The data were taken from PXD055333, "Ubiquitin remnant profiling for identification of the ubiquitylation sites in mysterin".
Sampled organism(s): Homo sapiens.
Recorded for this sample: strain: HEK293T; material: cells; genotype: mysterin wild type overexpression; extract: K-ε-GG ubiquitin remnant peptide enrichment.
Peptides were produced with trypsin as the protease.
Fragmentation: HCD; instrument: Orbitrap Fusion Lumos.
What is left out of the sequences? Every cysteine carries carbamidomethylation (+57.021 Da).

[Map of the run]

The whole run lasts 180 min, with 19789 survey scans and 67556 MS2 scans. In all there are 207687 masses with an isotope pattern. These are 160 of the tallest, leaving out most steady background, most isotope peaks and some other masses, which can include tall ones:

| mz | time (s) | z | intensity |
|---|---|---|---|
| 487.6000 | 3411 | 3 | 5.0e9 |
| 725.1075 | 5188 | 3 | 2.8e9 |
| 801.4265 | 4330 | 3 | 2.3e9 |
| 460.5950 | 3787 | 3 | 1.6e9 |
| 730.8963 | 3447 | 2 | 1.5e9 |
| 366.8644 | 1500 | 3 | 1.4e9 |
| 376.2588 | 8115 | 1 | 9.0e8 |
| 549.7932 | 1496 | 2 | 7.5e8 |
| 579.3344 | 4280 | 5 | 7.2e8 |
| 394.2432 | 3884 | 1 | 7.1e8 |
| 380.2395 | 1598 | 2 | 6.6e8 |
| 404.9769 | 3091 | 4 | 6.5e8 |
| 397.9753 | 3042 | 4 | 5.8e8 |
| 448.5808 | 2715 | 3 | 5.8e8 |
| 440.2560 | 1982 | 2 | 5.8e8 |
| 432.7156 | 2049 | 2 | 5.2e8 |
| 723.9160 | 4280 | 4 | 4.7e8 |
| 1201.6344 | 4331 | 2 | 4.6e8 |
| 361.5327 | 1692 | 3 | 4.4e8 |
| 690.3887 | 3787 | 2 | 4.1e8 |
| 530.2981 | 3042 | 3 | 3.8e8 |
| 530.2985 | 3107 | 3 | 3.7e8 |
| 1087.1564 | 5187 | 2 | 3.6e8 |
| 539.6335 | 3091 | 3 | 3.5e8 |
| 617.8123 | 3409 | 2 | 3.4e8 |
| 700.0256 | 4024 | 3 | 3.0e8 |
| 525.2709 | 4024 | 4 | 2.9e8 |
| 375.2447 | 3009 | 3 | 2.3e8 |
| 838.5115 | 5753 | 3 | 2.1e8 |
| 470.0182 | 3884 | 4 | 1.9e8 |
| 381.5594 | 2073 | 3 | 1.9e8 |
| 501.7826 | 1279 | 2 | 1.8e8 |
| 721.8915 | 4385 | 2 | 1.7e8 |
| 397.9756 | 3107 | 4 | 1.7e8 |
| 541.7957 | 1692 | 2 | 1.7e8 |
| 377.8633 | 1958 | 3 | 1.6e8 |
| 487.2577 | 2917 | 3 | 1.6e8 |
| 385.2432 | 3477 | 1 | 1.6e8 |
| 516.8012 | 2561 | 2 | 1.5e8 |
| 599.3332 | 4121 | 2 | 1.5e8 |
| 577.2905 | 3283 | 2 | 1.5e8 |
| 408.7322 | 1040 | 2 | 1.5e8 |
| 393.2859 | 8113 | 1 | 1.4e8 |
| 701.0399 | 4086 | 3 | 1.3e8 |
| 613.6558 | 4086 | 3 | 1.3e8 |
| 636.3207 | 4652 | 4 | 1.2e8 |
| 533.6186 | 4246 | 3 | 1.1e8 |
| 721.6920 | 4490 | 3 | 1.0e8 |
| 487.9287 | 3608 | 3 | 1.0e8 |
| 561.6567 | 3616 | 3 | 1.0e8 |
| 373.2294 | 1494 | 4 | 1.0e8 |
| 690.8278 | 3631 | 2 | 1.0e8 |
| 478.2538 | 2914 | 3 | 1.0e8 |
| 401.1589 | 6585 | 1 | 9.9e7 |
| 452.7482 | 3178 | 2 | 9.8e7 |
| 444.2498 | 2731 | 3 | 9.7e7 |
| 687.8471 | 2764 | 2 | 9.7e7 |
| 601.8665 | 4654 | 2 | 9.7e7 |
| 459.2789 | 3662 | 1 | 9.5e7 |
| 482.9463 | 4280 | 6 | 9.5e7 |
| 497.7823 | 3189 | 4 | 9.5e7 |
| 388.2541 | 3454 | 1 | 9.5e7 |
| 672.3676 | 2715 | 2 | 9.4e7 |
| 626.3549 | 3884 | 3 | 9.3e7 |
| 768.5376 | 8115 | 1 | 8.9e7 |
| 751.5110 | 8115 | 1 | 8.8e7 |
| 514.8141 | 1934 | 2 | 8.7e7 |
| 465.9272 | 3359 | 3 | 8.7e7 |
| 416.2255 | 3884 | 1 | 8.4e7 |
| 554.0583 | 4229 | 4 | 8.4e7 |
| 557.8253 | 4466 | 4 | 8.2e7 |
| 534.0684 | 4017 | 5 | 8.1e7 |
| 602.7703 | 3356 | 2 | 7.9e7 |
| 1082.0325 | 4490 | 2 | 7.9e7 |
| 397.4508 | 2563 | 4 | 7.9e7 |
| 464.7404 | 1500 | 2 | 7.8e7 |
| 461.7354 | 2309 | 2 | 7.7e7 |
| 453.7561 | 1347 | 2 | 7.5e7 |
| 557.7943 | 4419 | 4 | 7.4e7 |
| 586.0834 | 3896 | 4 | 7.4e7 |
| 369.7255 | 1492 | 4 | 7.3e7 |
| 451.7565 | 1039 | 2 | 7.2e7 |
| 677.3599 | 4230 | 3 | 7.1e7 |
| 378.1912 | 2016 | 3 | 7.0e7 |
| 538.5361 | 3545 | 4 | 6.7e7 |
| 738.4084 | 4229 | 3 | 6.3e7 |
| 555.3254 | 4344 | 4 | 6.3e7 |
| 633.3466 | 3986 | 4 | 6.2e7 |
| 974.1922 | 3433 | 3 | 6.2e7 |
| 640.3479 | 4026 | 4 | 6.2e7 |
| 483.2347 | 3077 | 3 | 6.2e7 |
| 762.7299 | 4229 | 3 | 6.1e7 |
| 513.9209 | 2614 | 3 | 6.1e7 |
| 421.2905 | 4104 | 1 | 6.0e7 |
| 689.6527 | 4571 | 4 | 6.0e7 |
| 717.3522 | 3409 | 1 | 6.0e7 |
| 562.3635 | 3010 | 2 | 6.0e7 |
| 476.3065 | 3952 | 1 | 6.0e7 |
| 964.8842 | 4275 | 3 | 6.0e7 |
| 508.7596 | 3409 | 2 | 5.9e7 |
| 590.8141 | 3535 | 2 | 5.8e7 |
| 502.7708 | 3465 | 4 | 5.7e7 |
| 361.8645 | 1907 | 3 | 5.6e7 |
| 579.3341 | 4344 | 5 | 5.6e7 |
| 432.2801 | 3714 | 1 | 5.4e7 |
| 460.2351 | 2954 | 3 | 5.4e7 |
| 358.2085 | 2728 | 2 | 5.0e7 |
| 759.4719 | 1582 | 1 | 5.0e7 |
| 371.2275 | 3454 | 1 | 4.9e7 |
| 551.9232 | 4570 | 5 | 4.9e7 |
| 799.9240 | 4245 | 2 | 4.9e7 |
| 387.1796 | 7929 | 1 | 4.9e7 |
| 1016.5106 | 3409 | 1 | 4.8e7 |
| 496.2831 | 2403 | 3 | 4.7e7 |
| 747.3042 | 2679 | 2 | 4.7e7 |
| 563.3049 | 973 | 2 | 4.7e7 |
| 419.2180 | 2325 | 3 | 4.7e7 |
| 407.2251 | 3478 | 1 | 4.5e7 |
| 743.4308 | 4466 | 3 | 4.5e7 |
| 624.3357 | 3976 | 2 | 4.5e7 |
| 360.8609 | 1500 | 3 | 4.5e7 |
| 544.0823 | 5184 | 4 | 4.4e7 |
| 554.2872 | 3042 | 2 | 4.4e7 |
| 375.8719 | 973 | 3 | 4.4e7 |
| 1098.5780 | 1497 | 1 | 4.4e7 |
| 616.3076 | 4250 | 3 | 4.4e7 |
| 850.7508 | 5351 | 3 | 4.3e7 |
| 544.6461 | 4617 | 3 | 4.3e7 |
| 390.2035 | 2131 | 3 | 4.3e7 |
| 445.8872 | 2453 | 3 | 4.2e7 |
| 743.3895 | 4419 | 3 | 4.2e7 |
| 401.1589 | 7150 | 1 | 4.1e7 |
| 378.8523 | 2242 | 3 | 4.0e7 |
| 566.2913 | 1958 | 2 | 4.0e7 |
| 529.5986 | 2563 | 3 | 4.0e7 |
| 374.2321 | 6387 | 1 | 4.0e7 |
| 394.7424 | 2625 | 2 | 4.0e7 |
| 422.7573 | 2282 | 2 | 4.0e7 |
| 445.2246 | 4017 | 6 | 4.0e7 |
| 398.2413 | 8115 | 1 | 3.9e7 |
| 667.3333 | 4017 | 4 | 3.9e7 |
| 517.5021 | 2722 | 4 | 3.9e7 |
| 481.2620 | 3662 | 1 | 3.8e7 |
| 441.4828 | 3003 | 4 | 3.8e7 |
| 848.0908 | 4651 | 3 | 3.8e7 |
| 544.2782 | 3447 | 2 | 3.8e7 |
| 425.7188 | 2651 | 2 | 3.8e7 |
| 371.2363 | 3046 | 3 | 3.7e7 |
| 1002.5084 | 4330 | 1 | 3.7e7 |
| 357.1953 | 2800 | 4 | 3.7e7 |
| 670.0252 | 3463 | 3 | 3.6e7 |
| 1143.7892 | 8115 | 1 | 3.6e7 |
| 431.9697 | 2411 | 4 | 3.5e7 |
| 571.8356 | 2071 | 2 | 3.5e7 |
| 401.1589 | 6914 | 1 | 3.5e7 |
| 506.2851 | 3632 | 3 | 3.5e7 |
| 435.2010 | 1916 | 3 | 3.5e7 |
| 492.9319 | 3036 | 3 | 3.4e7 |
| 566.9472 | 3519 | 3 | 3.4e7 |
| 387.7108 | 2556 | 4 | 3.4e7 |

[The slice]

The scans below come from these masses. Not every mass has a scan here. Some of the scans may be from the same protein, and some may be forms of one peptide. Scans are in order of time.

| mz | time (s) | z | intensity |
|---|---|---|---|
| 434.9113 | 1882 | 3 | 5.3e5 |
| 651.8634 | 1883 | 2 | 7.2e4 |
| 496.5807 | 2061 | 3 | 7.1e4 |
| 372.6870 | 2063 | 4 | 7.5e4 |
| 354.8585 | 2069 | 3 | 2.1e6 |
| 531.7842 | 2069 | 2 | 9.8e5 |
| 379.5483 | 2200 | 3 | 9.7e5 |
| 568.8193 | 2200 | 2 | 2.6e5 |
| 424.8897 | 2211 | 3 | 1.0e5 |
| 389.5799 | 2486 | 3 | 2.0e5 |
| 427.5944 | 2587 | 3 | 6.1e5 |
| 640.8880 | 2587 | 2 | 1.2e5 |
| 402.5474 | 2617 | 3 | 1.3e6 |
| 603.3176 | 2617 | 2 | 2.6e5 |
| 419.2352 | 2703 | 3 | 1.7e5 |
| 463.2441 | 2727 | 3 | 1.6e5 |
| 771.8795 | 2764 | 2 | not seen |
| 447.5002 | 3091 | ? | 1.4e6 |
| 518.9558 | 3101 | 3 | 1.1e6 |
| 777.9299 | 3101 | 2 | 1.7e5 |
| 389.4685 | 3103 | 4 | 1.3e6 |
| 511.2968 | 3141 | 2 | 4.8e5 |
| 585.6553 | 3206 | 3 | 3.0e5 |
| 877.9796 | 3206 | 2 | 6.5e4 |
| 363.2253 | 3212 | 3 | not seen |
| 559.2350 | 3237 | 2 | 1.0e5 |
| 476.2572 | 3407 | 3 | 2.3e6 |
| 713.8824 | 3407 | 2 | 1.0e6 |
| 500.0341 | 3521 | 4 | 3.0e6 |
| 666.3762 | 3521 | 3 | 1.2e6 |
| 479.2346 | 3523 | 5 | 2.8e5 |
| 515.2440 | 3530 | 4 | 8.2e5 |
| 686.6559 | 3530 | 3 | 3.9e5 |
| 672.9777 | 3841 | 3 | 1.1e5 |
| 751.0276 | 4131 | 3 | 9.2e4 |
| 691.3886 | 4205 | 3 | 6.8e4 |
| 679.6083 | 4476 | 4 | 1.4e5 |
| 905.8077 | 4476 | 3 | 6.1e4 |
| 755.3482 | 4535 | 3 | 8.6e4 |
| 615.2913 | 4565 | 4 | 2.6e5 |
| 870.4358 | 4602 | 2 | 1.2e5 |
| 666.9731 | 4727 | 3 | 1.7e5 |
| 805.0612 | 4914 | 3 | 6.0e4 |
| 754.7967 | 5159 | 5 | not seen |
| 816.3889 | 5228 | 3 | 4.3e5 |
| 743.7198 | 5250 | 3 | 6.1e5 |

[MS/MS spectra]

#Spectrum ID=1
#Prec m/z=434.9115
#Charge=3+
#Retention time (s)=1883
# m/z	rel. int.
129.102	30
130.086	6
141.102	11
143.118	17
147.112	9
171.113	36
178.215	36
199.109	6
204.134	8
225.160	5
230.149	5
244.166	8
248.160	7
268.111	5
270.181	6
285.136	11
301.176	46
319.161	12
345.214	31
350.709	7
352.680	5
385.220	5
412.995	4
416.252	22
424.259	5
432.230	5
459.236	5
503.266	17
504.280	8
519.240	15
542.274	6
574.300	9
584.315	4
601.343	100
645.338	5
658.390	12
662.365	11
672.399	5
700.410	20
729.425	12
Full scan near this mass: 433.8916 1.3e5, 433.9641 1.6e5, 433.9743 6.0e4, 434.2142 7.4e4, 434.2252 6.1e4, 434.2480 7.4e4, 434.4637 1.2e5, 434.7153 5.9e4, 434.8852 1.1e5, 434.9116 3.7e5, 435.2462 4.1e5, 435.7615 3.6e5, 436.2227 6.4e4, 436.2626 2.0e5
Ion assignments: 147.112 = y1, 248.160 = y2, 345.214 = y3, 416.252 = y4, 658.390 = y5, 729.425 = y6, 230.149 = b2, 432.230 = b4, 503.266 = b5, 574.300 = b6, 645.338 = b7, 129.102 = y1-H2O, 130.086 = y1-NH3, 385.220 = int(AAK(gg))
First choice: KTAMAAAK(gg)APTK
Match probability: 99%
Protein: Large ribosomal subunit protein eL24 (RPL24, P83731)

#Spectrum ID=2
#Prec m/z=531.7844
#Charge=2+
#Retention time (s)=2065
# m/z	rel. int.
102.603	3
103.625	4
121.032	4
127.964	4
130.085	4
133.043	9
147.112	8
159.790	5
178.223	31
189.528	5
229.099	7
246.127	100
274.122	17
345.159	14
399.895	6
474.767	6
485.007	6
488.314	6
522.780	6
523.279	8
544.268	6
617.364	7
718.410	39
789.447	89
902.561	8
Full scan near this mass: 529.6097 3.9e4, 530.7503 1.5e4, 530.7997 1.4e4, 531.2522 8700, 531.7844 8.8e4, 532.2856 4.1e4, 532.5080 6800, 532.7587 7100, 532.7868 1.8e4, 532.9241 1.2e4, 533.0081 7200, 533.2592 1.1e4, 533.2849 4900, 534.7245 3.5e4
Ion assignments: 147.112 = y1, 617.364 = y4, 718.410 = y5, 789.447 = y6, 274.122 = b2, 345.159 = b3, 130.085 = y1-NH3, 133.043 = a1, 246.127 = a2, 522.780 = parent-H2O^2, 523.279 = parent-H2O^2+i
First choice: CLATEK(gg)VK
Match probability: 98%
Protein: Ubiquitin carboxyl-terminal hydrolase 5 (USP5, P45974)

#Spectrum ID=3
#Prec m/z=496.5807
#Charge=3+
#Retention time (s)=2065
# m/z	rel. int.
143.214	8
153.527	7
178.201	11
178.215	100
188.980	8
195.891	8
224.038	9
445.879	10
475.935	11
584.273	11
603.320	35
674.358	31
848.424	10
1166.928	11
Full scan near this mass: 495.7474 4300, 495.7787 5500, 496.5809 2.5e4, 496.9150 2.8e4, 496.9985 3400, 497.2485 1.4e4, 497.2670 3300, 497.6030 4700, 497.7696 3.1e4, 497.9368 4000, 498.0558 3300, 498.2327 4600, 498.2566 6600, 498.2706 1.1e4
Ion assignments: 603.320 = y4, 674.358 = y5, 584.273 = b5
First choice: EKNPDMVAGEK(gg)R
Match probability: 90%
Protein: Eukaryotic translation initiation factor 2 subunit 2 (EIF2S2, P20042)

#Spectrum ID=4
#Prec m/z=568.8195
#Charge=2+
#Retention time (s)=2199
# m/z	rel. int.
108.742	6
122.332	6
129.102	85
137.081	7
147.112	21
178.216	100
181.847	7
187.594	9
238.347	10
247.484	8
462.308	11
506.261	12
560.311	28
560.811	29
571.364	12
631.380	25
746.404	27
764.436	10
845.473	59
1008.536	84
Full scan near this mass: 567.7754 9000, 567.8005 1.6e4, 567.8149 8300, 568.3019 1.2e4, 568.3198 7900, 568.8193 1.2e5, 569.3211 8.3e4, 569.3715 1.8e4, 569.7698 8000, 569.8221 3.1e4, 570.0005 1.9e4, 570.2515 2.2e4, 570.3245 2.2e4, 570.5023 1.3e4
Ion assignments: 147.112 = y1, 631.380 = y4, 746.404 = y5, 845.473 = y6, 1008.536 = y7, 506.261 = b4, 129.102 = y1-H2O, 560.311 = parent-NH3^2, 560.811 = parent-NH3^2+i
First choice: KYVDK(gg)LEK
Match probability: 98%
Protein: Ubiquitin carboxyl-terminal hydrolase 5 (USP5, P45974)

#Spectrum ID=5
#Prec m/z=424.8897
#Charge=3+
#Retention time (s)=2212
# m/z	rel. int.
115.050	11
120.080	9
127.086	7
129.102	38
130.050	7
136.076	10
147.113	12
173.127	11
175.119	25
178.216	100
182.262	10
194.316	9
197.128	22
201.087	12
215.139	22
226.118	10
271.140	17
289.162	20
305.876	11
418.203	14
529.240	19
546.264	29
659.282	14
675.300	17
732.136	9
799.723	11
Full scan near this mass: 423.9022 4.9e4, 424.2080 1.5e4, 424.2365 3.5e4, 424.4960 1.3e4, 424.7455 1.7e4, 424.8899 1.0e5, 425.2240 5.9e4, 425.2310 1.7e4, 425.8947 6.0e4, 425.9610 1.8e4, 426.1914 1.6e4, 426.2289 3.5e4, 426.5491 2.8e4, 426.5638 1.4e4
Ion assignments: 175.119 = y1, 289.162 = y2, 418.203 = y3, 546.264 = y4, 675.300 = y5, 529.240 = y4-NH3, 215.139 = a2
First choice: EILK(gg)EQENR
Match probability: 99%
Protein: Parkinson disease protein 7 (PARK7, Q99497)

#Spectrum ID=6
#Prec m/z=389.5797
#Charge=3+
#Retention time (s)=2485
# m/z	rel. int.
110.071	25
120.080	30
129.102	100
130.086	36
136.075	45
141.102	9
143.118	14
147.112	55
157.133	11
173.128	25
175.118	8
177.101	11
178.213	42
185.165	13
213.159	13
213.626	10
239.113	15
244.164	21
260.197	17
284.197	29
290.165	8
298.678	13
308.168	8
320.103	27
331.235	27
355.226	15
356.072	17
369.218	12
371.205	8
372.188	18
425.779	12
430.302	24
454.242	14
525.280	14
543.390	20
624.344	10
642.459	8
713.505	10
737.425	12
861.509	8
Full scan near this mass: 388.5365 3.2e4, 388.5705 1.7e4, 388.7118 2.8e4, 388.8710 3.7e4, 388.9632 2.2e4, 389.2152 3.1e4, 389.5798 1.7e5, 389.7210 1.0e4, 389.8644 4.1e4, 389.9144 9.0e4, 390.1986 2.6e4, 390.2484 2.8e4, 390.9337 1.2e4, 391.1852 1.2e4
Ion assignments: 147.112 = y1, 260.197 = y2, 331.235 = y3, 430.302 = y4, 543.390 = y5, 642.459 = y6, 713.505 = y7, 425.779 = y8^2, 454.242 = b4, 525.280 = b5, 624.344 = b6, 737.425 = b7, 369.218 = b7^2, 129.102 = y1-H2O, 130.086 = y1-NH3, 284.197 = int(AVL), 110.071 = immonium H
First choice: SKTHAVLVALK
Match probability: 99%
Protein: Proteasome subunit alpha type-1 (PSMA1, P25786)

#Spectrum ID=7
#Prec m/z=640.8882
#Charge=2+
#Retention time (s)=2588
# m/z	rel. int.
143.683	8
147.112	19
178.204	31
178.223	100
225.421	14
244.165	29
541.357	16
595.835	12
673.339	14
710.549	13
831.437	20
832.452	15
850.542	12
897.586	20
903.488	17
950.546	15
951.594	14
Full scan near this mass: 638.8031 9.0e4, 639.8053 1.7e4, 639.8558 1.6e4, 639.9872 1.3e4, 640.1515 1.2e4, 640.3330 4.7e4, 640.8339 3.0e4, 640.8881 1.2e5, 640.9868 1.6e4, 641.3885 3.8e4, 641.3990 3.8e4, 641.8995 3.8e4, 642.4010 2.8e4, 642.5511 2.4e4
Ion assignments: 147.112 = y1, 850.542 = y8, 951.594 = y9, 950.546 = b8
First choice: SK(gg)THAVLVALK
Match probability: 90%
Protein: Proteasome subunit alpha type-1 (PSMA1, P25786)

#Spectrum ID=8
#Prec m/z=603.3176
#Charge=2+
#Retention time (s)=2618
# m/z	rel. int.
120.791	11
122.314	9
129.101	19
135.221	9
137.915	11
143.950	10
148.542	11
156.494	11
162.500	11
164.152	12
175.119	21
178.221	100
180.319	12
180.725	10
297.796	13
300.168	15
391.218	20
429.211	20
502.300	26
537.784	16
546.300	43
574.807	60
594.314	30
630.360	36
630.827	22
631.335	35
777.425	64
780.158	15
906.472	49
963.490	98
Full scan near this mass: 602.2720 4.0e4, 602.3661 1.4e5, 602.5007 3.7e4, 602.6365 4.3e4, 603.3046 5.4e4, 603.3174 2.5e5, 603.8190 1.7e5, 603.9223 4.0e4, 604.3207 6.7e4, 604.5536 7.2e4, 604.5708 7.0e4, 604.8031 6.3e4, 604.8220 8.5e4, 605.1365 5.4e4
Ion assignments: 175.119 = y1, 502.300 = y4, 630.360 = y5, 777.425 = y6, 906.472 = y7, 963.490 = y8, 300.168 = b2, 429.211 = b3, 594.314 = parent-H2O^2
First choice: K(gg)GEFQEVVR
Match probability: 99%
Protein: Transducin beta-like protein 2 (TBL2, Q9Y4P3)

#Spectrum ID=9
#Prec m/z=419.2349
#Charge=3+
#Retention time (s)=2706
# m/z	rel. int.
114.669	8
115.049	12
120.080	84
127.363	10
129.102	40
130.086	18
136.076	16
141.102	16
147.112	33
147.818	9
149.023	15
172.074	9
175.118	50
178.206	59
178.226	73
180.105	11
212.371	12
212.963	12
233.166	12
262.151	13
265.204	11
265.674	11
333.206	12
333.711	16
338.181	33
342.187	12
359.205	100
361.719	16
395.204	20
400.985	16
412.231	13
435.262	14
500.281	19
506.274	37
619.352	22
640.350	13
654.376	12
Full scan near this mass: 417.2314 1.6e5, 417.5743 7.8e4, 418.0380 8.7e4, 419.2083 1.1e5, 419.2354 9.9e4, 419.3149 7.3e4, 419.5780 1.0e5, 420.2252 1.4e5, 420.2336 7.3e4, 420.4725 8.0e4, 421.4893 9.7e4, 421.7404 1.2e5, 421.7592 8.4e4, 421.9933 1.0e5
Ion assignments: 175.118 = y1, 262.151 = y2, 359.205 = y3, 180.105 = y3^2, 506.274 = y4, 619.352 = y5, 395.204 = b4, 120.080 = immonium F
First choice: SGLHK(gg)LFPSR
Match probability: 99%
Protein: Centriolin (CNTRL, Q7Z7A1)

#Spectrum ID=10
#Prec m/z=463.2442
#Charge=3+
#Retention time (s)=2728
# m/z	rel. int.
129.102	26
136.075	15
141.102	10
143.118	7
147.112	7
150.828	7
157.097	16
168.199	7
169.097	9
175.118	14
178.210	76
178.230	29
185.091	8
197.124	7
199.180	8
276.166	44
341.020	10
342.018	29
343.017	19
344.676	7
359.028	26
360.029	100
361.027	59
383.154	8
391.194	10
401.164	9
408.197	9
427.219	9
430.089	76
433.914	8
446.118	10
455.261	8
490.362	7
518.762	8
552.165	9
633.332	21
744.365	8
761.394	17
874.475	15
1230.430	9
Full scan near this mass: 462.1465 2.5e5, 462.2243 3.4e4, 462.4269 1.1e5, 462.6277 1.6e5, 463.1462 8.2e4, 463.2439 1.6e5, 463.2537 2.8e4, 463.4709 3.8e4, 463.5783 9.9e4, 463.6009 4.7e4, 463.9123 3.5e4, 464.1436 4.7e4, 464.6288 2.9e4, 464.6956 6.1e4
Ion assignments: 175.118 = y1, 276.166 = y2, 391.194 = y3, 633.332 = y4, 761.394 = y5, 874.475 = y6, 185.091 = b2, 401.164 = b4, 744.365 = y5-NH3, 383.154 = b4-H2O, 157.097 = a2, 427.219 = int(PDTI)
First choice: SPDTILQK(gg)DTR
Match probability: 99%
Protein: Eukaryotic translation initiation factor 2 subunit 2 (EIF2S2, P20042)

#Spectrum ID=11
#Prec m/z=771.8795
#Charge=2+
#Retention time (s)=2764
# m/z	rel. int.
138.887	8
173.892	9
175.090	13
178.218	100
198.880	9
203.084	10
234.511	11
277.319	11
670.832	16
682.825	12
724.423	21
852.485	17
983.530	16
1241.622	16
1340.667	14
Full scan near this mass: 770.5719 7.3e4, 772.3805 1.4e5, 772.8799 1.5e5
Ion assignments: 724.423 = y5, 852.485 = y6, 983.530 = y7, 1241.622 = y9, 1340.667 = y10, 670.832 = y10^2, 203.084 = b2, 175.090 = a2
First choice: AMVEEMQGHLK(gg)R
Match probability: 90%
Protein: Transducin beta-like protein 2 (TBL2, Q9Y4P3)

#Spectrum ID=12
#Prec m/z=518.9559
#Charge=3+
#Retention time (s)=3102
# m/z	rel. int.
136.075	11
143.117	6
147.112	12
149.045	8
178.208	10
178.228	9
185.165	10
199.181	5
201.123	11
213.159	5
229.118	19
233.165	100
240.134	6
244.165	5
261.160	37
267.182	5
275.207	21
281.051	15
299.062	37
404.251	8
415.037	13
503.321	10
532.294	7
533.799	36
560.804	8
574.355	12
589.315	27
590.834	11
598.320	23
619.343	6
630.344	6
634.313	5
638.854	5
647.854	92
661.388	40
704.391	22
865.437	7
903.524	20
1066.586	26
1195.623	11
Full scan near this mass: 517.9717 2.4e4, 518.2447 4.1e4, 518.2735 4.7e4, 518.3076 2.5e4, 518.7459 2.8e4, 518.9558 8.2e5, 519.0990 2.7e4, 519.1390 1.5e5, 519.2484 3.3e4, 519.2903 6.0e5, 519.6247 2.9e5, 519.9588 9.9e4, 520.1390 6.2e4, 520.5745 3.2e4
Ion assignments: 147.112 = y1, 275.207 = y2, 404.251 = y3, 503.321 = y4, 574.355 = y5, 661.388 = y6, 903.524 = y7, 1066.586 = y8, 533.799 = y8^2, 1195.623 = y9, 598.320 = y9^2, 647.854 = y10^2, 704.391 = y11^2, 261.160 = b2, 589.315 = y9-H2O^2, 638.854 = y10-H2O^2, 233.165 = a2, 185.165 = int(LV-CO), 201.123 = int(VE-CO), 213.159 = int(LV), 229.118 = int(VE), 136.075 = immonium Y
First choice: FLVEYK(gg)SAVEKK
Match probability: 99%
Protein: Histone acetyltransferase type B catalytic subunit (HAT1, O14929)

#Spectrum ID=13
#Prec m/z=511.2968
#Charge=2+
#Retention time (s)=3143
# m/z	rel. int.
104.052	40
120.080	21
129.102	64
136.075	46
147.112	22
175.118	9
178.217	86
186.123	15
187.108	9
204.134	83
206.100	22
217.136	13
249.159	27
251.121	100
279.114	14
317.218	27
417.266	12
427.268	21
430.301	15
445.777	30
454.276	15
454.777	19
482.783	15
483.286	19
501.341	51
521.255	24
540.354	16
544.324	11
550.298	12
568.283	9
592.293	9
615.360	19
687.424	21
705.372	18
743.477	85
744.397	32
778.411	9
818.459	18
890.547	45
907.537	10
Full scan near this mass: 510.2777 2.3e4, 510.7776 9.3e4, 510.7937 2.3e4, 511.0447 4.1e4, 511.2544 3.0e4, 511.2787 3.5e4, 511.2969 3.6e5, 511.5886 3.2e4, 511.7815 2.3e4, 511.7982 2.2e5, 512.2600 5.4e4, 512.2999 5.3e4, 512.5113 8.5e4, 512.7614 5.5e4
Ion assignments: 147.112 = y1, 204.134 = y2, 317.218 = y3, 430.301 = y4, 501.341 = y5, 743.477 = y6, 890.547 = y7, 445.777 = y7^2, 279.114 = b2, 521.255 = b3, 592.293 = b4, 705.372 = b5, 818.459 = b6, 129.102 = y1-H2O, 186.123 = y2-H2O, 187.108 = y2-NH3, 251.121 = a2, 427.268 = int(K(gg)AL), 540.354 = int(K(gg)ALI), 104.052 = immonium M, 120.080 = immonium F
First choice: MFK(gg)ALIGK
Match probability: 99%
Protein: Ubiquitin carboxyl-terminal hydrolase 5 (USP5, P45974)

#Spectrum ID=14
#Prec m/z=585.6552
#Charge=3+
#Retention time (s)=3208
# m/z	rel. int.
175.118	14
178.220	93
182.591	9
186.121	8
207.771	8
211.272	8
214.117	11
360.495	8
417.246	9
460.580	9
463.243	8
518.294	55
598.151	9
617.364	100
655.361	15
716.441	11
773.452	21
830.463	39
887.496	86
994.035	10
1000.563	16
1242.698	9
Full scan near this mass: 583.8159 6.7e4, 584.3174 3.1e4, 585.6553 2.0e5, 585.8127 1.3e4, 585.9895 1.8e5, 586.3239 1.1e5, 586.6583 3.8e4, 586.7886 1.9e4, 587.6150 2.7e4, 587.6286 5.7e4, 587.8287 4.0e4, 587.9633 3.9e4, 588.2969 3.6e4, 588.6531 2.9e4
Ion assignments: 175.118 = y1, 417.246 = y3, 518.294 = y4, 617.364 = y5, 716.441 = y6, 773.452 = y7, 830.463 = y8, 887.496 = y9, 1000.563 = y10, 1242.698 = y13, 214.117 = b2, 463.243 = b9^2, 186.121 = a2
First choice: VNGK(gg)AGNLGGGVVTIER
Match probability: 99%
Protein: Large ribosomal subunit protein eL22 (RPL22, P35268)

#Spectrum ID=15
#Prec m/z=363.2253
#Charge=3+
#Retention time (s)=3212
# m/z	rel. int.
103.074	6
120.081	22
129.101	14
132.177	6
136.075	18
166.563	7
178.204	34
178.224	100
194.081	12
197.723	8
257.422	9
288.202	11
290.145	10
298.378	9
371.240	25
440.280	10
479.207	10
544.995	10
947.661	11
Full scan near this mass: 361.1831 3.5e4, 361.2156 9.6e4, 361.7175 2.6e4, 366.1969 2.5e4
Ion assignments: none made
First choice: unknown

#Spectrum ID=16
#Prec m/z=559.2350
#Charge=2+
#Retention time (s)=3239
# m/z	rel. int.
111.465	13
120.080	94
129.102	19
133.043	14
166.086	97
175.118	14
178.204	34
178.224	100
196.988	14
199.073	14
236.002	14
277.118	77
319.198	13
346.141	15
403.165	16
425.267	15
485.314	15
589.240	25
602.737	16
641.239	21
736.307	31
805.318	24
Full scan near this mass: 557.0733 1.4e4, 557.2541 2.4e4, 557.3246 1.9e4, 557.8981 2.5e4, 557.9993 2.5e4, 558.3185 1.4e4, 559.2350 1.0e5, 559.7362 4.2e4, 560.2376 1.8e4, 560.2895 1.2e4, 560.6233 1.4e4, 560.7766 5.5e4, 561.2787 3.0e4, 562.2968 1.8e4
Ion assignments: 166.086 = y1, 589.240 = b4, 736.307 = b5, 277.118 = y2-H2O, 805.318 = b6-H2O, 403.165 = b6-H2O^2, 133.043 = a1, 120.080 = immonium F
First choice: CGK(gg)EFSEF
Match probability: 90%
Protein: cAMP-dependent protein kinase catalytic subunit alpha (PRKACA, P17612)

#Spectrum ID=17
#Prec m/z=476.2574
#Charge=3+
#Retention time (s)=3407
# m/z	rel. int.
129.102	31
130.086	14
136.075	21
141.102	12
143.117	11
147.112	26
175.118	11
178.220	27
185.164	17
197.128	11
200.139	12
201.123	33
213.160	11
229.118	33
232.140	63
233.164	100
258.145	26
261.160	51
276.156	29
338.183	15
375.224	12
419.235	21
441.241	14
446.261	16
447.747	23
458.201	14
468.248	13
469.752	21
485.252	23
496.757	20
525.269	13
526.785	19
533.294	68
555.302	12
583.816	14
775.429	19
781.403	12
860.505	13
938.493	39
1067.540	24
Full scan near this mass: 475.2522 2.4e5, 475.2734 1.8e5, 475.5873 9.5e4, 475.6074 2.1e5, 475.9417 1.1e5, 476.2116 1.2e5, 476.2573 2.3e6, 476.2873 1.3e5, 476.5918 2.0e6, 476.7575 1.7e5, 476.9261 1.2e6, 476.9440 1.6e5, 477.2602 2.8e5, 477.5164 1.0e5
Compared with scan 12, the neutral mass is about 128.10 Da lighter. The peaks in common include scan 12's b2 and y1. Shifted by that mass: scan 12's y3 to 276.156 (y2 here), y4 to 375.224 (y3 here), y5 to 446.261 (y4 here), y6 to 533.294 (y5 here), y7 to 775.429 (y6 here).
Ion assignments: 147.112 = y1, 276.156 = y2, 375.224 = y3, 446.261 = y4, 533.294 = y5, 775.429 = y6, 938.493 = y7, 469.752 = y7^2, 1067.540 = y8, 261.160 = b2, 447.747 = b6^2, 129.102 = y1-H2O, 130.086 = y1-NH3, 258.145 = y2-H2O, 525.269 = y8-H2O^2, 233.164 = a2, 185.164 = int(LV-CO), 201.123 = int(VE-CO), 213.160 = int(LV), 229.118 = int(VE), 136.075 = immonium Y
First choice: FLVEYK(gg)SAVEK
Match probability: 99%
Protein: Histone acetyltransferase type B catalytic subunit (HAT1, O14929)

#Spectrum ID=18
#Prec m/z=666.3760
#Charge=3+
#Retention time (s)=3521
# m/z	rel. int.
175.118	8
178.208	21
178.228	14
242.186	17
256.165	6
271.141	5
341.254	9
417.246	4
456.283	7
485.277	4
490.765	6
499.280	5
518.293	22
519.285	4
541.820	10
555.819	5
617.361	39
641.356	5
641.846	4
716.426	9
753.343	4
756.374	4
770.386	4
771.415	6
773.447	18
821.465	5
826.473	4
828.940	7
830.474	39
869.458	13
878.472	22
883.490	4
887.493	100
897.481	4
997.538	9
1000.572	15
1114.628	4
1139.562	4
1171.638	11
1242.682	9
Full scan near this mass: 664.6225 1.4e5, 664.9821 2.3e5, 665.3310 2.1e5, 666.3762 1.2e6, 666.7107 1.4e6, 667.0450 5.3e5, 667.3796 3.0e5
Against scan 14, this peptide measures about 242.16 Da heavier. Shared peaks include that scan's y4, y5, y6, y7, y8, y9, y10 and y13. Shifted by that mass: that scan's b2 to 456.283 (b4 here).
Ion assignments: 175.118 = y1, 417.246 = y3, 518.293 = y4, 617.361 = y5, 716.426 = y6, 773.447 = y7, 830.474 = y8, 887.493 = y9, 1000.572 = y10, 1114.628 = y11, 1171.638 = y12, 1242.682 = y13, 771.415 = y15^2, 828.940 = y16^2, 878.472 = y17^2, 242.186 = b2, 341.254 = b3, 456.283 = b4, 826.473 = b7, 883.490 = b8, 997.538 = b9, 499.280 = b9^2, 555.819 = b10^2, 641.356 = b13^2, 869.458 = y17-H2O^2, 490.765 = b9-NH3^2, 256.165 = int(GVV), 271.141 = int(GGGV)
First choice: IKVN(deam)GK(gg)AGNLGGGVVTIER
Match probability: 90%
Protein: Large ribosomal subunit protein eL22 (RPL22, P35268)

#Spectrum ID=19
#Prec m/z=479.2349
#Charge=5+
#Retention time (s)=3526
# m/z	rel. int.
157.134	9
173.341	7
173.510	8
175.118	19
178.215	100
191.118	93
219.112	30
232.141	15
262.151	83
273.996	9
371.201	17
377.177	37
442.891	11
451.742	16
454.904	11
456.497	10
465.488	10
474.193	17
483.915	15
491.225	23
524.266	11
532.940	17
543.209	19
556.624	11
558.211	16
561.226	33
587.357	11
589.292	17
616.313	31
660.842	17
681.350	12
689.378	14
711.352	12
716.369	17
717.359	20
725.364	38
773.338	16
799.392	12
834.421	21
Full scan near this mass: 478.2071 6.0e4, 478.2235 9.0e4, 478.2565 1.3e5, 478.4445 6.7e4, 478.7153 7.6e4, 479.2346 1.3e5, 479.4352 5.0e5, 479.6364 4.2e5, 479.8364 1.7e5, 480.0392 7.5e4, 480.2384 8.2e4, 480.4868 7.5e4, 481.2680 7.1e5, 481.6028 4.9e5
Ion assignments: 175.118 = y1, 262.151 = y2, 377.177 = y3, 491.225 = y4, 219.112 = b2, 454.904 = b12^3, 725.364 = b13^2, 483.915 = b13^3, 532.940 = b14^3, 834.421 = b15^2, 556.624 = b15^3, 474.193 = y4-NH3, 561.226 = y5-NH3, 716.369 = b13-H2O^2, 191.118 = a2
First choice: AFELK(gg)GHSAAVHSFAFSNDSR
Match probability: 90%
Protein: Transducin beta-like protein 2 (TBL2, Q9Y4P3)

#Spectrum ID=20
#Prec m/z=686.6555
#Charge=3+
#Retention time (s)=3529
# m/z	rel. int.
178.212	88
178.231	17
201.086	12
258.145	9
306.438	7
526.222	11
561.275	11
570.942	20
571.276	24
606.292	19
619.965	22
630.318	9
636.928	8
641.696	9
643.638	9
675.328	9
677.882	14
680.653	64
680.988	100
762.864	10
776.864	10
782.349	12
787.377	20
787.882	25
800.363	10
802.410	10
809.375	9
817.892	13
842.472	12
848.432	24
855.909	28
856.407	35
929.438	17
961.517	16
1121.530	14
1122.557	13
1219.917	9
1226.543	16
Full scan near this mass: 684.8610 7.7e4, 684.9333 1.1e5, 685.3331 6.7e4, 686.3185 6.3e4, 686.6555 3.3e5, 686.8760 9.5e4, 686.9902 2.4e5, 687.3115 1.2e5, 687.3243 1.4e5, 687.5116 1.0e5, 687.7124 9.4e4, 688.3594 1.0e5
Ion assignments: 606.292 = y5, 848.432 = y6, 961.517 = y7, 1121.530 = y8, 561.275 = y8^2, 787.377 = y12^2, 855.909 = y13^2, 570.942 = y13^3, 929.438 = y14^2, 619.965 = y14^3, 643.638 = y15^3, 201.086 = b2, 800.363 = b7, 258.145 = y2-H2O, 782.349 = b7-H2O, 680.653 = parent-H2O^3, 680.988 = parent-NH3^3, 571.276 = y13^3+i, 787.882 = y12^2+i, 856.407 = y13^2+i
First choice: EAFHDISHCLK(gg)AQMEK
Match probability: 99%
Protein: Transmembrane protein 31 (TMEM31, Q5JXX7)

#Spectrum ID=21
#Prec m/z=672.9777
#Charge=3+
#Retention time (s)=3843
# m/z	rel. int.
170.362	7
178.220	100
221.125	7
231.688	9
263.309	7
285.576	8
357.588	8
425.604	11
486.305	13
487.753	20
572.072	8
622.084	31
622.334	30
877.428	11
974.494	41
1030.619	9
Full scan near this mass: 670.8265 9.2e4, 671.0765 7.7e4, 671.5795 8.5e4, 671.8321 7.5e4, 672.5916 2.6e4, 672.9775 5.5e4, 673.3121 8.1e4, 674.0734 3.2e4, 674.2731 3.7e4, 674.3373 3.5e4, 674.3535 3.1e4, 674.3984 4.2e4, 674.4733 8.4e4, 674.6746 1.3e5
Ion assignments: 486.305 = y3, 877.428 = y6, 974.494 = y7, 487.753 = y7^2
First choice: EDGGYTFTATPEDFPK(gg)K
Match probability: 50%
Other candidates: EDGGYTFTATPEDFPKK(gg) (prob. 5%)
Too few site-determining ions to place the modification firmly.
Protein: Transducin beta-like protein 2 (TBL2, Q9Y4P3), if the peptide is right

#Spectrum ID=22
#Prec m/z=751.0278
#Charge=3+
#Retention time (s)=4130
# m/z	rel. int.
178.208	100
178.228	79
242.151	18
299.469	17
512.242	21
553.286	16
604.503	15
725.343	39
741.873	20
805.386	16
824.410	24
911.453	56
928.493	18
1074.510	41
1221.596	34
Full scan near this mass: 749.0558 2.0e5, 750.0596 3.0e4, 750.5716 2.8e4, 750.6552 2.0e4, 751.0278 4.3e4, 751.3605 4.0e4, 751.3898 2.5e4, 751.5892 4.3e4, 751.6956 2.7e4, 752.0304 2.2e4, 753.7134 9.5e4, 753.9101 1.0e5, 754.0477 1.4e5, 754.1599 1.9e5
Ion assignments: 512.242 = y4, 725.343 = y6, 824.410 = y7, 911.453 = y8, 1074.510 = y9, 1221.596 = y10, 805.386 = y12-NH3^2
First choice: LGPNDQYK(gg)FYSVNVDYSK
Match probability: 90%
Protein: Cytochrome c oxidase subunit NDUFA4 (NDUFA4, O00483)

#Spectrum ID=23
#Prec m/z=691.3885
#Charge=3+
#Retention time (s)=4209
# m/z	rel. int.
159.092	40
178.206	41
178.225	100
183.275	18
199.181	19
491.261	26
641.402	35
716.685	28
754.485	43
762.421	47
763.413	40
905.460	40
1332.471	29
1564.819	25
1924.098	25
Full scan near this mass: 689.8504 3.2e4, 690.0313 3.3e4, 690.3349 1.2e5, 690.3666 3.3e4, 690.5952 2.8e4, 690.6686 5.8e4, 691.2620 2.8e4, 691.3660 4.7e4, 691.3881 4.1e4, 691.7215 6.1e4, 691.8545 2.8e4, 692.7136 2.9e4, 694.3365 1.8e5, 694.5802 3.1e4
Ion assignments: 905.460 = y7, 641.402 = b6, 754.485 = b7, 159.092 = immonium W
First choice: KQITGLLWNLSSNDK(gg)LK
Match probability: 50%
Other candidates: KQITGLLWNLSSNDKLK(gg) (prob. 10%)
Too few site-determining ions to place the modification firmly.
Protein: Isoform 1 of Plakophilin-2 (PKP2, Q99959-2), if the peptide is right

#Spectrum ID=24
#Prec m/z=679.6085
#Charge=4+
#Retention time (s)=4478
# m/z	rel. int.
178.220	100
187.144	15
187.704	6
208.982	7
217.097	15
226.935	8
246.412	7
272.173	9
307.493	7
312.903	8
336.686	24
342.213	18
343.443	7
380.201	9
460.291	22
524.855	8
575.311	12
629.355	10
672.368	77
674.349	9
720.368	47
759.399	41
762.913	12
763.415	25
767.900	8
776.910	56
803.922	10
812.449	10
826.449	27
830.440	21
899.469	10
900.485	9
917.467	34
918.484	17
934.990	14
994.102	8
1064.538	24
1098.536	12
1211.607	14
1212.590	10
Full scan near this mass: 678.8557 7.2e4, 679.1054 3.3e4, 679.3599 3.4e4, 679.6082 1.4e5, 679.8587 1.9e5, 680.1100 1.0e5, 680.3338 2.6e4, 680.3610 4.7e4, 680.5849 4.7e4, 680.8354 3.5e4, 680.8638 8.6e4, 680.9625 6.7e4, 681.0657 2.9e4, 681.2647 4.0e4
Ion assignments: 460.291 = y4, 575.311 = y5, 672.368 = y6, 336.686 = y6^2, 759.399 = y7, 380.201 = y7^2, 830.440 = y8, 917.467 = y9, 1064.538 = y10, 803.922 = y15^2, 342.213 = b2, 629.355 = b5, 720.368 = b12^2, 776.910 = b13^2, 826.449 = b14^2, 899.469 = y9-H2O, 767.900 = b13-H2O^2, 934.990 = b16-NH3^2
First choice: K(gg)VTSVVFHPSQDLVFSASPDATIR
Match probability: 99%
Protein: Pre-mRNA-processing factor 19 (PRPF19, Q9UMS4)

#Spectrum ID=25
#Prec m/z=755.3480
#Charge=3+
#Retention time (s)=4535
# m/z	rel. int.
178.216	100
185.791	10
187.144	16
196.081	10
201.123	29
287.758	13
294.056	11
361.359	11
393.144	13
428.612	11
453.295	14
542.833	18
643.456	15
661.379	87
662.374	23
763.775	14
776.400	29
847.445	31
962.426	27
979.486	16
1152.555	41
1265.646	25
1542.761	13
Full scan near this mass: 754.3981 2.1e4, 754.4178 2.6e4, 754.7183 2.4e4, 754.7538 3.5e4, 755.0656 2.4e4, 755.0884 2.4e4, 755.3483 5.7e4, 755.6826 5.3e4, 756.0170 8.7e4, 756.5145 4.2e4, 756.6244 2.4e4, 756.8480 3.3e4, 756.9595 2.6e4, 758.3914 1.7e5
Ion assignments: 661.379 = y4, 776.400 = y5, 847.445 = y6, 1152.555 = y9, 1265.646 = y10, 201.123 = a2, 393.144 = int(NDY)
First choice: EVSYQNDYISSMADPFK(gg)R
Match probability: 90%
Protein: Centriolin (CNTRL, Q7Z7A1)

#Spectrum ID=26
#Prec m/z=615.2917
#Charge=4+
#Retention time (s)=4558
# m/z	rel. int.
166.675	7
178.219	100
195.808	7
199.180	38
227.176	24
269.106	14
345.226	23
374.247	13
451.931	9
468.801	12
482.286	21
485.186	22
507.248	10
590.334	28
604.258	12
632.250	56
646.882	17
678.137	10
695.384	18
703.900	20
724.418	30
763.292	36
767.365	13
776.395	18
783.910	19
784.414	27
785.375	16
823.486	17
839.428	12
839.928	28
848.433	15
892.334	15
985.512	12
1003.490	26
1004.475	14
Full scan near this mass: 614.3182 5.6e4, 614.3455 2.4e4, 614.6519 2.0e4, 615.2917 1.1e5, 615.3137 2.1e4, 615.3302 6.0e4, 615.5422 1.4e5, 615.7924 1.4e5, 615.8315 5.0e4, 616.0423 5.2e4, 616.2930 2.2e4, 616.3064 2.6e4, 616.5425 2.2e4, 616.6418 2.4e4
Ion assignments: 345.226 = y3, 482.286 = y4, 724.418 = y5, 823.486 = y6, 590.334 = y9^2, 646.882 = y10^2, 703.900 = y11^2, 783.910 = y12^2, 848.433 = y13^2, 269.106 = b2, 485.186 = b4, 632.250 = b5, 763.292 = b6, 892.334 = b7, 695.384 = y11-NH3^2, 839.428 = y13-H2O^2, 839.928 = y13-NH3^2, 604.258 = a5, 784.414 = y12^2+i
First choice: HMSEFMECNLNELVK(gg)HGLR
Match probability: 99%
Protein: Proteasome subunit alpha type-1 (PSMA1, P25786)

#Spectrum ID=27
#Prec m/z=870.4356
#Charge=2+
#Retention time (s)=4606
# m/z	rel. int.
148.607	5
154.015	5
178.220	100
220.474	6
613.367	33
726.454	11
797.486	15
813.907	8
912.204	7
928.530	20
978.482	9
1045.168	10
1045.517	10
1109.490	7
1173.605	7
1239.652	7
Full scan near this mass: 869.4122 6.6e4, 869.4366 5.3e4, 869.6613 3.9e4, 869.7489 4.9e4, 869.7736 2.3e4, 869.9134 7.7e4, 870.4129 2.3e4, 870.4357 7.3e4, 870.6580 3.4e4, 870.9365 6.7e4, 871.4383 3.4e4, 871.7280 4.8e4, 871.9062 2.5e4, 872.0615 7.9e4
Ion assignments: 613.367 = y5, 726.454 = y6, 797.486 = y7, 928.530 = y8, 1109.490 = b9-H2O
First choice: (pyro)-QAEEEK(gg)MALPELVR
Match probability: 90%
Protein: Ubiquitin carboxyl-terminal hydrolase 5 (USP5, P45974)

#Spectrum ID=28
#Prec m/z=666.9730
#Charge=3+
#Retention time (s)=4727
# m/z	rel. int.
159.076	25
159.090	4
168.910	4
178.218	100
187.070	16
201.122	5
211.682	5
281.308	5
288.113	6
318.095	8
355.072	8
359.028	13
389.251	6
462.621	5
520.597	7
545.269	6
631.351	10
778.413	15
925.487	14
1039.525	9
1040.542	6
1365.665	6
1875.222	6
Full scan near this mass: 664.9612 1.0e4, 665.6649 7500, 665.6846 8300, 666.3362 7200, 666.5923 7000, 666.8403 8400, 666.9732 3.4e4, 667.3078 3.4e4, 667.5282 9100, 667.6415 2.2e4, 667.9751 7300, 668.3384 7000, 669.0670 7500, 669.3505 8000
Ion assignments: 389.251 = y2, 631.351 = y4, 778.413 = y5, 925.487 = y6, 1039.525 = y7, 187.070 = b2, 159.076 = a2
First choice: DASDDLDDLNFFNQK(gg)K
Match probability: 90%
Protein: Eukaryotic translation initiation factor 2 subunit 2 (EIF2S2, P20042)

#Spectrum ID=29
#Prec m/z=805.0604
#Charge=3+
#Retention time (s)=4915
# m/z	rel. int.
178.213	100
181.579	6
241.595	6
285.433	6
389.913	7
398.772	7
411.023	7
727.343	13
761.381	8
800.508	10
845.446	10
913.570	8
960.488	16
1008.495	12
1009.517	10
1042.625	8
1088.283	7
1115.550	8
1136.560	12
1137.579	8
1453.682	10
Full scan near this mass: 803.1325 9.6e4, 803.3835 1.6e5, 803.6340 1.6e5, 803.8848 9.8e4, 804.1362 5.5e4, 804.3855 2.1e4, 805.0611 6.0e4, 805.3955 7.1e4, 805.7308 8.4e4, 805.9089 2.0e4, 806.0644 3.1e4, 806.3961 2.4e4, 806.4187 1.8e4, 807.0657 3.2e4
Ion assignments: 1008.495 = y8, 1136.560 = y9, 1453.682 = y12, 727.343 = y12^2, 845.446 = b6, 960.488 = b7
First choice: K(gg)DNIFIDPGYQTFEQELNK
Match probability: 60%
Protein: Zinc finger MYM-type protein 2 (ZMYM2, Q9UBW7), if the peptide is right

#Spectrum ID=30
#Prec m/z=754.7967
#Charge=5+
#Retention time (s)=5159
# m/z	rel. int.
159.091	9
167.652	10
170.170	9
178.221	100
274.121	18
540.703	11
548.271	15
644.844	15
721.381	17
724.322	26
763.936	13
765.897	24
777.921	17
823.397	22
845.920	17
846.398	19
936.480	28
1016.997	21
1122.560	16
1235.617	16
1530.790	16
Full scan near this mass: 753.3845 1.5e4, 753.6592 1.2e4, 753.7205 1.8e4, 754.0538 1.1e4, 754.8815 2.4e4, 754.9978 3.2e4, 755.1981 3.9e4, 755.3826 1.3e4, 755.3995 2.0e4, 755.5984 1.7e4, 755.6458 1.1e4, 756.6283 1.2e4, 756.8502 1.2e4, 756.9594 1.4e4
Ion assignments: 548.271 = y6, 1530.790 = y14, 765.897 = y14^2, 845.920 = y15^2, 721.381 = b15^2, 777.921 = b16^2
First choice: QVASHVGLHSASIPGILALDLCPSDTNK(gg)ILTGGADK
Match probability: 60%
Protein: Pre-mRNA-processing factor 19 (PRPF19, Q9UMS4), if the peptide is right
Probable co-eluting peptide: AAMIWIVGEYAER/2 at m/z 754.88, with 274.121 = b3, 823.397 = y7, 936.480 = y8, 1122.560 = y9

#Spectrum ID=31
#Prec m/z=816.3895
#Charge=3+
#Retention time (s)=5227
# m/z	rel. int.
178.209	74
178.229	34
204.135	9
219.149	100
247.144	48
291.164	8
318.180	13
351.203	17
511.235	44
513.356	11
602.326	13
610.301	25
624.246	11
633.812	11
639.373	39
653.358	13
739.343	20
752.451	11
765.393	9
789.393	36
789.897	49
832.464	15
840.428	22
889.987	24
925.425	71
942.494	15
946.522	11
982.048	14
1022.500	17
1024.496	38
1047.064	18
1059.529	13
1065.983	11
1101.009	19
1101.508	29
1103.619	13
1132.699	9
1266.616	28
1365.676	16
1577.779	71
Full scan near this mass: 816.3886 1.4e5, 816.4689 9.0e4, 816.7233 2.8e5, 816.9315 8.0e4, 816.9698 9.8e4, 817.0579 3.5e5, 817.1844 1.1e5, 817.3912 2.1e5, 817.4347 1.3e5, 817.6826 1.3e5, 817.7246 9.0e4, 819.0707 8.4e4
Ion assignments: 204.135 = y2, 351.203 = y3, 511.235 = y4, 610.301 = y5, 739.343 = y6, 925.425 = y7, 1024.496 = y8, 1266.616 = y9, 633.812 = y9^2, 1577.779 = y12, 789.393 = y12^2, 1101.009 = y18^2, 247.144 = b2, 318.180 = b3, 219.149 = a2, 653.358 = int(PDVK(gg)V), 789.897 = y12^2+i, 1101.508 = y18^2+i
First choice: FVASCGFTPDVK(gg)VWEVCFGK
Match probability: 99%
Protein: Transducin beta-like protein 2 (TBL2, Q9Y4P3)

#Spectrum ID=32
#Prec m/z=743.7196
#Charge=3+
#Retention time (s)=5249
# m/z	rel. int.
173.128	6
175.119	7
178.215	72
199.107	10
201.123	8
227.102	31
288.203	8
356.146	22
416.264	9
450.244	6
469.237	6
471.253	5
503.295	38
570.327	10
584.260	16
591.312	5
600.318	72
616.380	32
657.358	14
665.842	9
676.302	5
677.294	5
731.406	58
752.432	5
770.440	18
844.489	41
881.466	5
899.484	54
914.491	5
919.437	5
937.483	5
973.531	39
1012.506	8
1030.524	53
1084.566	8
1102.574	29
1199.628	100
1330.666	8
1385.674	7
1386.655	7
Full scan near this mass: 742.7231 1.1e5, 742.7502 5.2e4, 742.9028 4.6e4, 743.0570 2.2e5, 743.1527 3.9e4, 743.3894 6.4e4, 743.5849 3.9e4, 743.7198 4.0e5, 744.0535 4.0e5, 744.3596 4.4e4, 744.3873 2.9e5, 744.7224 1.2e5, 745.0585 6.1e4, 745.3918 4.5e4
Ion assignments: 175.119 = y1, 288.203 = y2, 416.264 = y3, 503.295 = y4, 616.380 = y5, 731.406 = y6, 844.489 = y7, 973.531 = y8, 1102.574 = y9, 1199.628 = y10, 600.318 = y10^2, 1330.666 = y11, 665.842 = y11^2, 471.253 = b3, 570.327 = b4, 657.358 = b5, 770.440 = b6, 899.484 = b7, 450.244 = b7^2, 1030.524 = b8, 1385.674 = b11, 1084.566 = y9-H2O, 591.312 = y10-H2O^2, 752.432 = b6-H2O, 881.466 = b7-H2O, 1012.506 = b8-H2O, 173.128 = int(SI-CO), 199.107 = int(PE-CO), 201.123 = int(SI), 227.102 = int(PE), 356.146 = int(PEE), 584.260 = int(PEELD)
First choice: K(gg)LDVSIEMPEELDISQLR
Match probability: 99%
Protein: Ubiquitin carboxyl-terminal hydrolase 5 (USP5, P45974)

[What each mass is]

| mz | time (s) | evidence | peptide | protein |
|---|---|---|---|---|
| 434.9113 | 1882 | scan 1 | KTAMAAAK(gg)APTK | RPL24 |
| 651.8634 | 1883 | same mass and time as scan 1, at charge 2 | KTAMAAAK(gg)APTK | RPL24 |
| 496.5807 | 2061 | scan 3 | EKNPDMVAGEK(gg)R | EIF2S2 |
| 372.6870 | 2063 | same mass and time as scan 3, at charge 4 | EKNPDMVAGEK(gg)R | EIF2S2 |
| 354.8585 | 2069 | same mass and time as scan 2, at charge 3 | CLATEK(gg)VK | USP5 |
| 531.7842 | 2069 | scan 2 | CLATEK(gg)VK | USP5 |
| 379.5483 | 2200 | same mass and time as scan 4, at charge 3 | KYVDK(gg)LEK | USP5 |
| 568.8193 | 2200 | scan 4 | KYVDK(gg)LEK | USP5 |
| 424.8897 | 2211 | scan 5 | EILK(gg)EQENR | PARK7 |
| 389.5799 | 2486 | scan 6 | SKTHAVLVALK | PSMA1 |
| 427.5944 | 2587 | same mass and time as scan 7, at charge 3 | SK(gg)THAVLVALK | PSMA1 |
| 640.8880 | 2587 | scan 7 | SK(gg)THAVLVALK | PSMA1 |
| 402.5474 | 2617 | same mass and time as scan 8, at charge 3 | K(gg)GEFQEVVR | TBL2 |
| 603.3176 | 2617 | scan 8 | K(gg)GEFQEVVR | TBL2 |
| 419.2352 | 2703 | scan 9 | SGLHK(gg)LFPSR | CNTRL |
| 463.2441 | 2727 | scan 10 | SPDTILQK(gg)DTR | EIF2S2 |
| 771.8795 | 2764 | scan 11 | AMVEEMQGHLK(gg)R | TBL2 |
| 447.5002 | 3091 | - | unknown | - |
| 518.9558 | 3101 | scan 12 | FLVEYK(gg)SAVEKK | HAT1 |
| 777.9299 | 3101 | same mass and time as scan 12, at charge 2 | FLVEYK(gg)SAVEKK | HAT1 |
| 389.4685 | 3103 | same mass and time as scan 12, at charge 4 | FLVEYK(gg)SAVEKK | HAT1 |
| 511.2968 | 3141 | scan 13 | MFK(gg)ALIGK | USP5 |
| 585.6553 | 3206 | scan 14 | VNGK(gg)AGNLGGGVVTIER | RPL22 |
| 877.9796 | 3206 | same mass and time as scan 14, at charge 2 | VNGK(gg)AGNLGGGVVTIER | RPL22 |
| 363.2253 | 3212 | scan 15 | unknown | - |
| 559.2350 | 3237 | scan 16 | CGK(gg)EFSEF | PRKACA |
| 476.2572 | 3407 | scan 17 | FLVEYK(gg)SAVEK | HAT1 |
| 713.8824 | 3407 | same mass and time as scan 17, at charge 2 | FLVEYK(gg)SAVEK | HAT1 |
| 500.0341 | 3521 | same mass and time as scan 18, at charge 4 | IKVN(deam)GK(gg)AGNLGGGVVTIER | RPL22 |
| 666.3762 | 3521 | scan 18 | IKVN(deam)GK(gg)AGNLGGGVVTIER | RPL22 |
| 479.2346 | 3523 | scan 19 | AFELK(gg)GHSAAVHSFAFSNDSR | TBL2 |
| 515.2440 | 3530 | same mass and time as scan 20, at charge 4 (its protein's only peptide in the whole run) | EAFHDISHCLK(gg)AQMEK | TMEM31 (rests on one peptide) |
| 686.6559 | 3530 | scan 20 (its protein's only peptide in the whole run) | EAFHDISHCLK(gg)AQMEK | TMEM31 (rests on one peptide) |
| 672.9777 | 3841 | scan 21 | EDGGYTFTATPEDFPK(gg)K (uncertain) | TBL2, if the peptide is right |
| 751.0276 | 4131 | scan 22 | LGPNDQYK(gg)FYSVNVDYSK | NDUFA4 |
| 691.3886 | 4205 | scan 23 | KQITGLLWNLSSNDK(gg)LK (only a guess) | PKP2, if the peptide is right |
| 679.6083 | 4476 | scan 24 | K(gg)VTSVVFHPSQDLVFSASPDATIR | PRPF19 |
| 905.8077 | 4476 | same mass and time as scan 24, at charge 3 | K(gg)VTSVVFHPSQDLVFSASPDATIR | PRPF19 |
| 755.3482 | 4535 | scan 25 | EVSYQNDYISSMADPFK(gg)R | CNTRL |
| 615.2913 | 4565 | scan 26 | HMSEFMECNLNELVK(gg)HGLR | PSMA1 |
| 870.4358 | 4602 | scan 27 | (pyro)-QAEEEK(gg)MALPELVR | USP5 |
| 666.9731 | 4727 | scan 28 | DASDDLDDLNFFNQK(gg)K | EIF2S2 |
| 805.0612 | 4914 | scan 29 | K(gg)DNIFIDPGYQTFEQELNK (uncertain) | ZMYM2, if the peptide is right |
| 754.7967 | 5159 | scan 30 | QVASHVGLHSASIPGILALDLCPSDTNK(gg)ILTGGADK (uncertain) | PRPF19, if the peptide is right |
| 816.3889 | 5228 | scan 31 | FVASCGFTPDVK(gg)VWEVCFGK | TBL2 |
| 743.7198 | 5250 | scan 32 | K(gg)LDVSIEMPEELDISQLR | USP5 |

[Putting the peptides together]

- Scans 2, 4, 13, 27 and 32: 5 peptides of Ubiquitin carboxyl-terminal hydrolase 5 (USP5, P45974). These scans cover residues 353-360, 416-423, 471-478, 511-524 and 586-603 of its 858 residues.
- Scans 3, 10 and 28: 3 peptides of Eukaryotic translation initiation factor 2 subunit 2 (EIF2S2, P20042). These scans cover residues 65-80, 189-200 and 286-296 of its 333 residues.
- Scans 6, 7 and 26: 2 peptides of Proteasome subunit alpha type-1 (PSMA1, P25786). These scans cover residues 40-50 and 175-193 of its 263 residues.
- Scans 8, 11, 19 and 31: 4 peptides of Transducin beta-like protein 2 (TBL2, Q9Y4P3). These scans cover residues 243-292 and 407-418 of its 447 residues. Scan 21 may belong here too.
- Scans 9 and 25: 2 peptides of Centriolin (CNTRL, Q7Z7A1). These scans cover residues 1122-1139 and 1207-1216 of its 2325 residues.
- Scans 12 and 17: 2 peptides of Histone acetyltransferase type B catalytic subunit (HAT1, O14929). These scans cover residues 10-21 of its 419 residues.
- Scans 14 and 18: 2 peptides of Large ribosomal subunit protein eL22 (RPL22, P35268). These scans cover residues 47-65 of its 128 residues.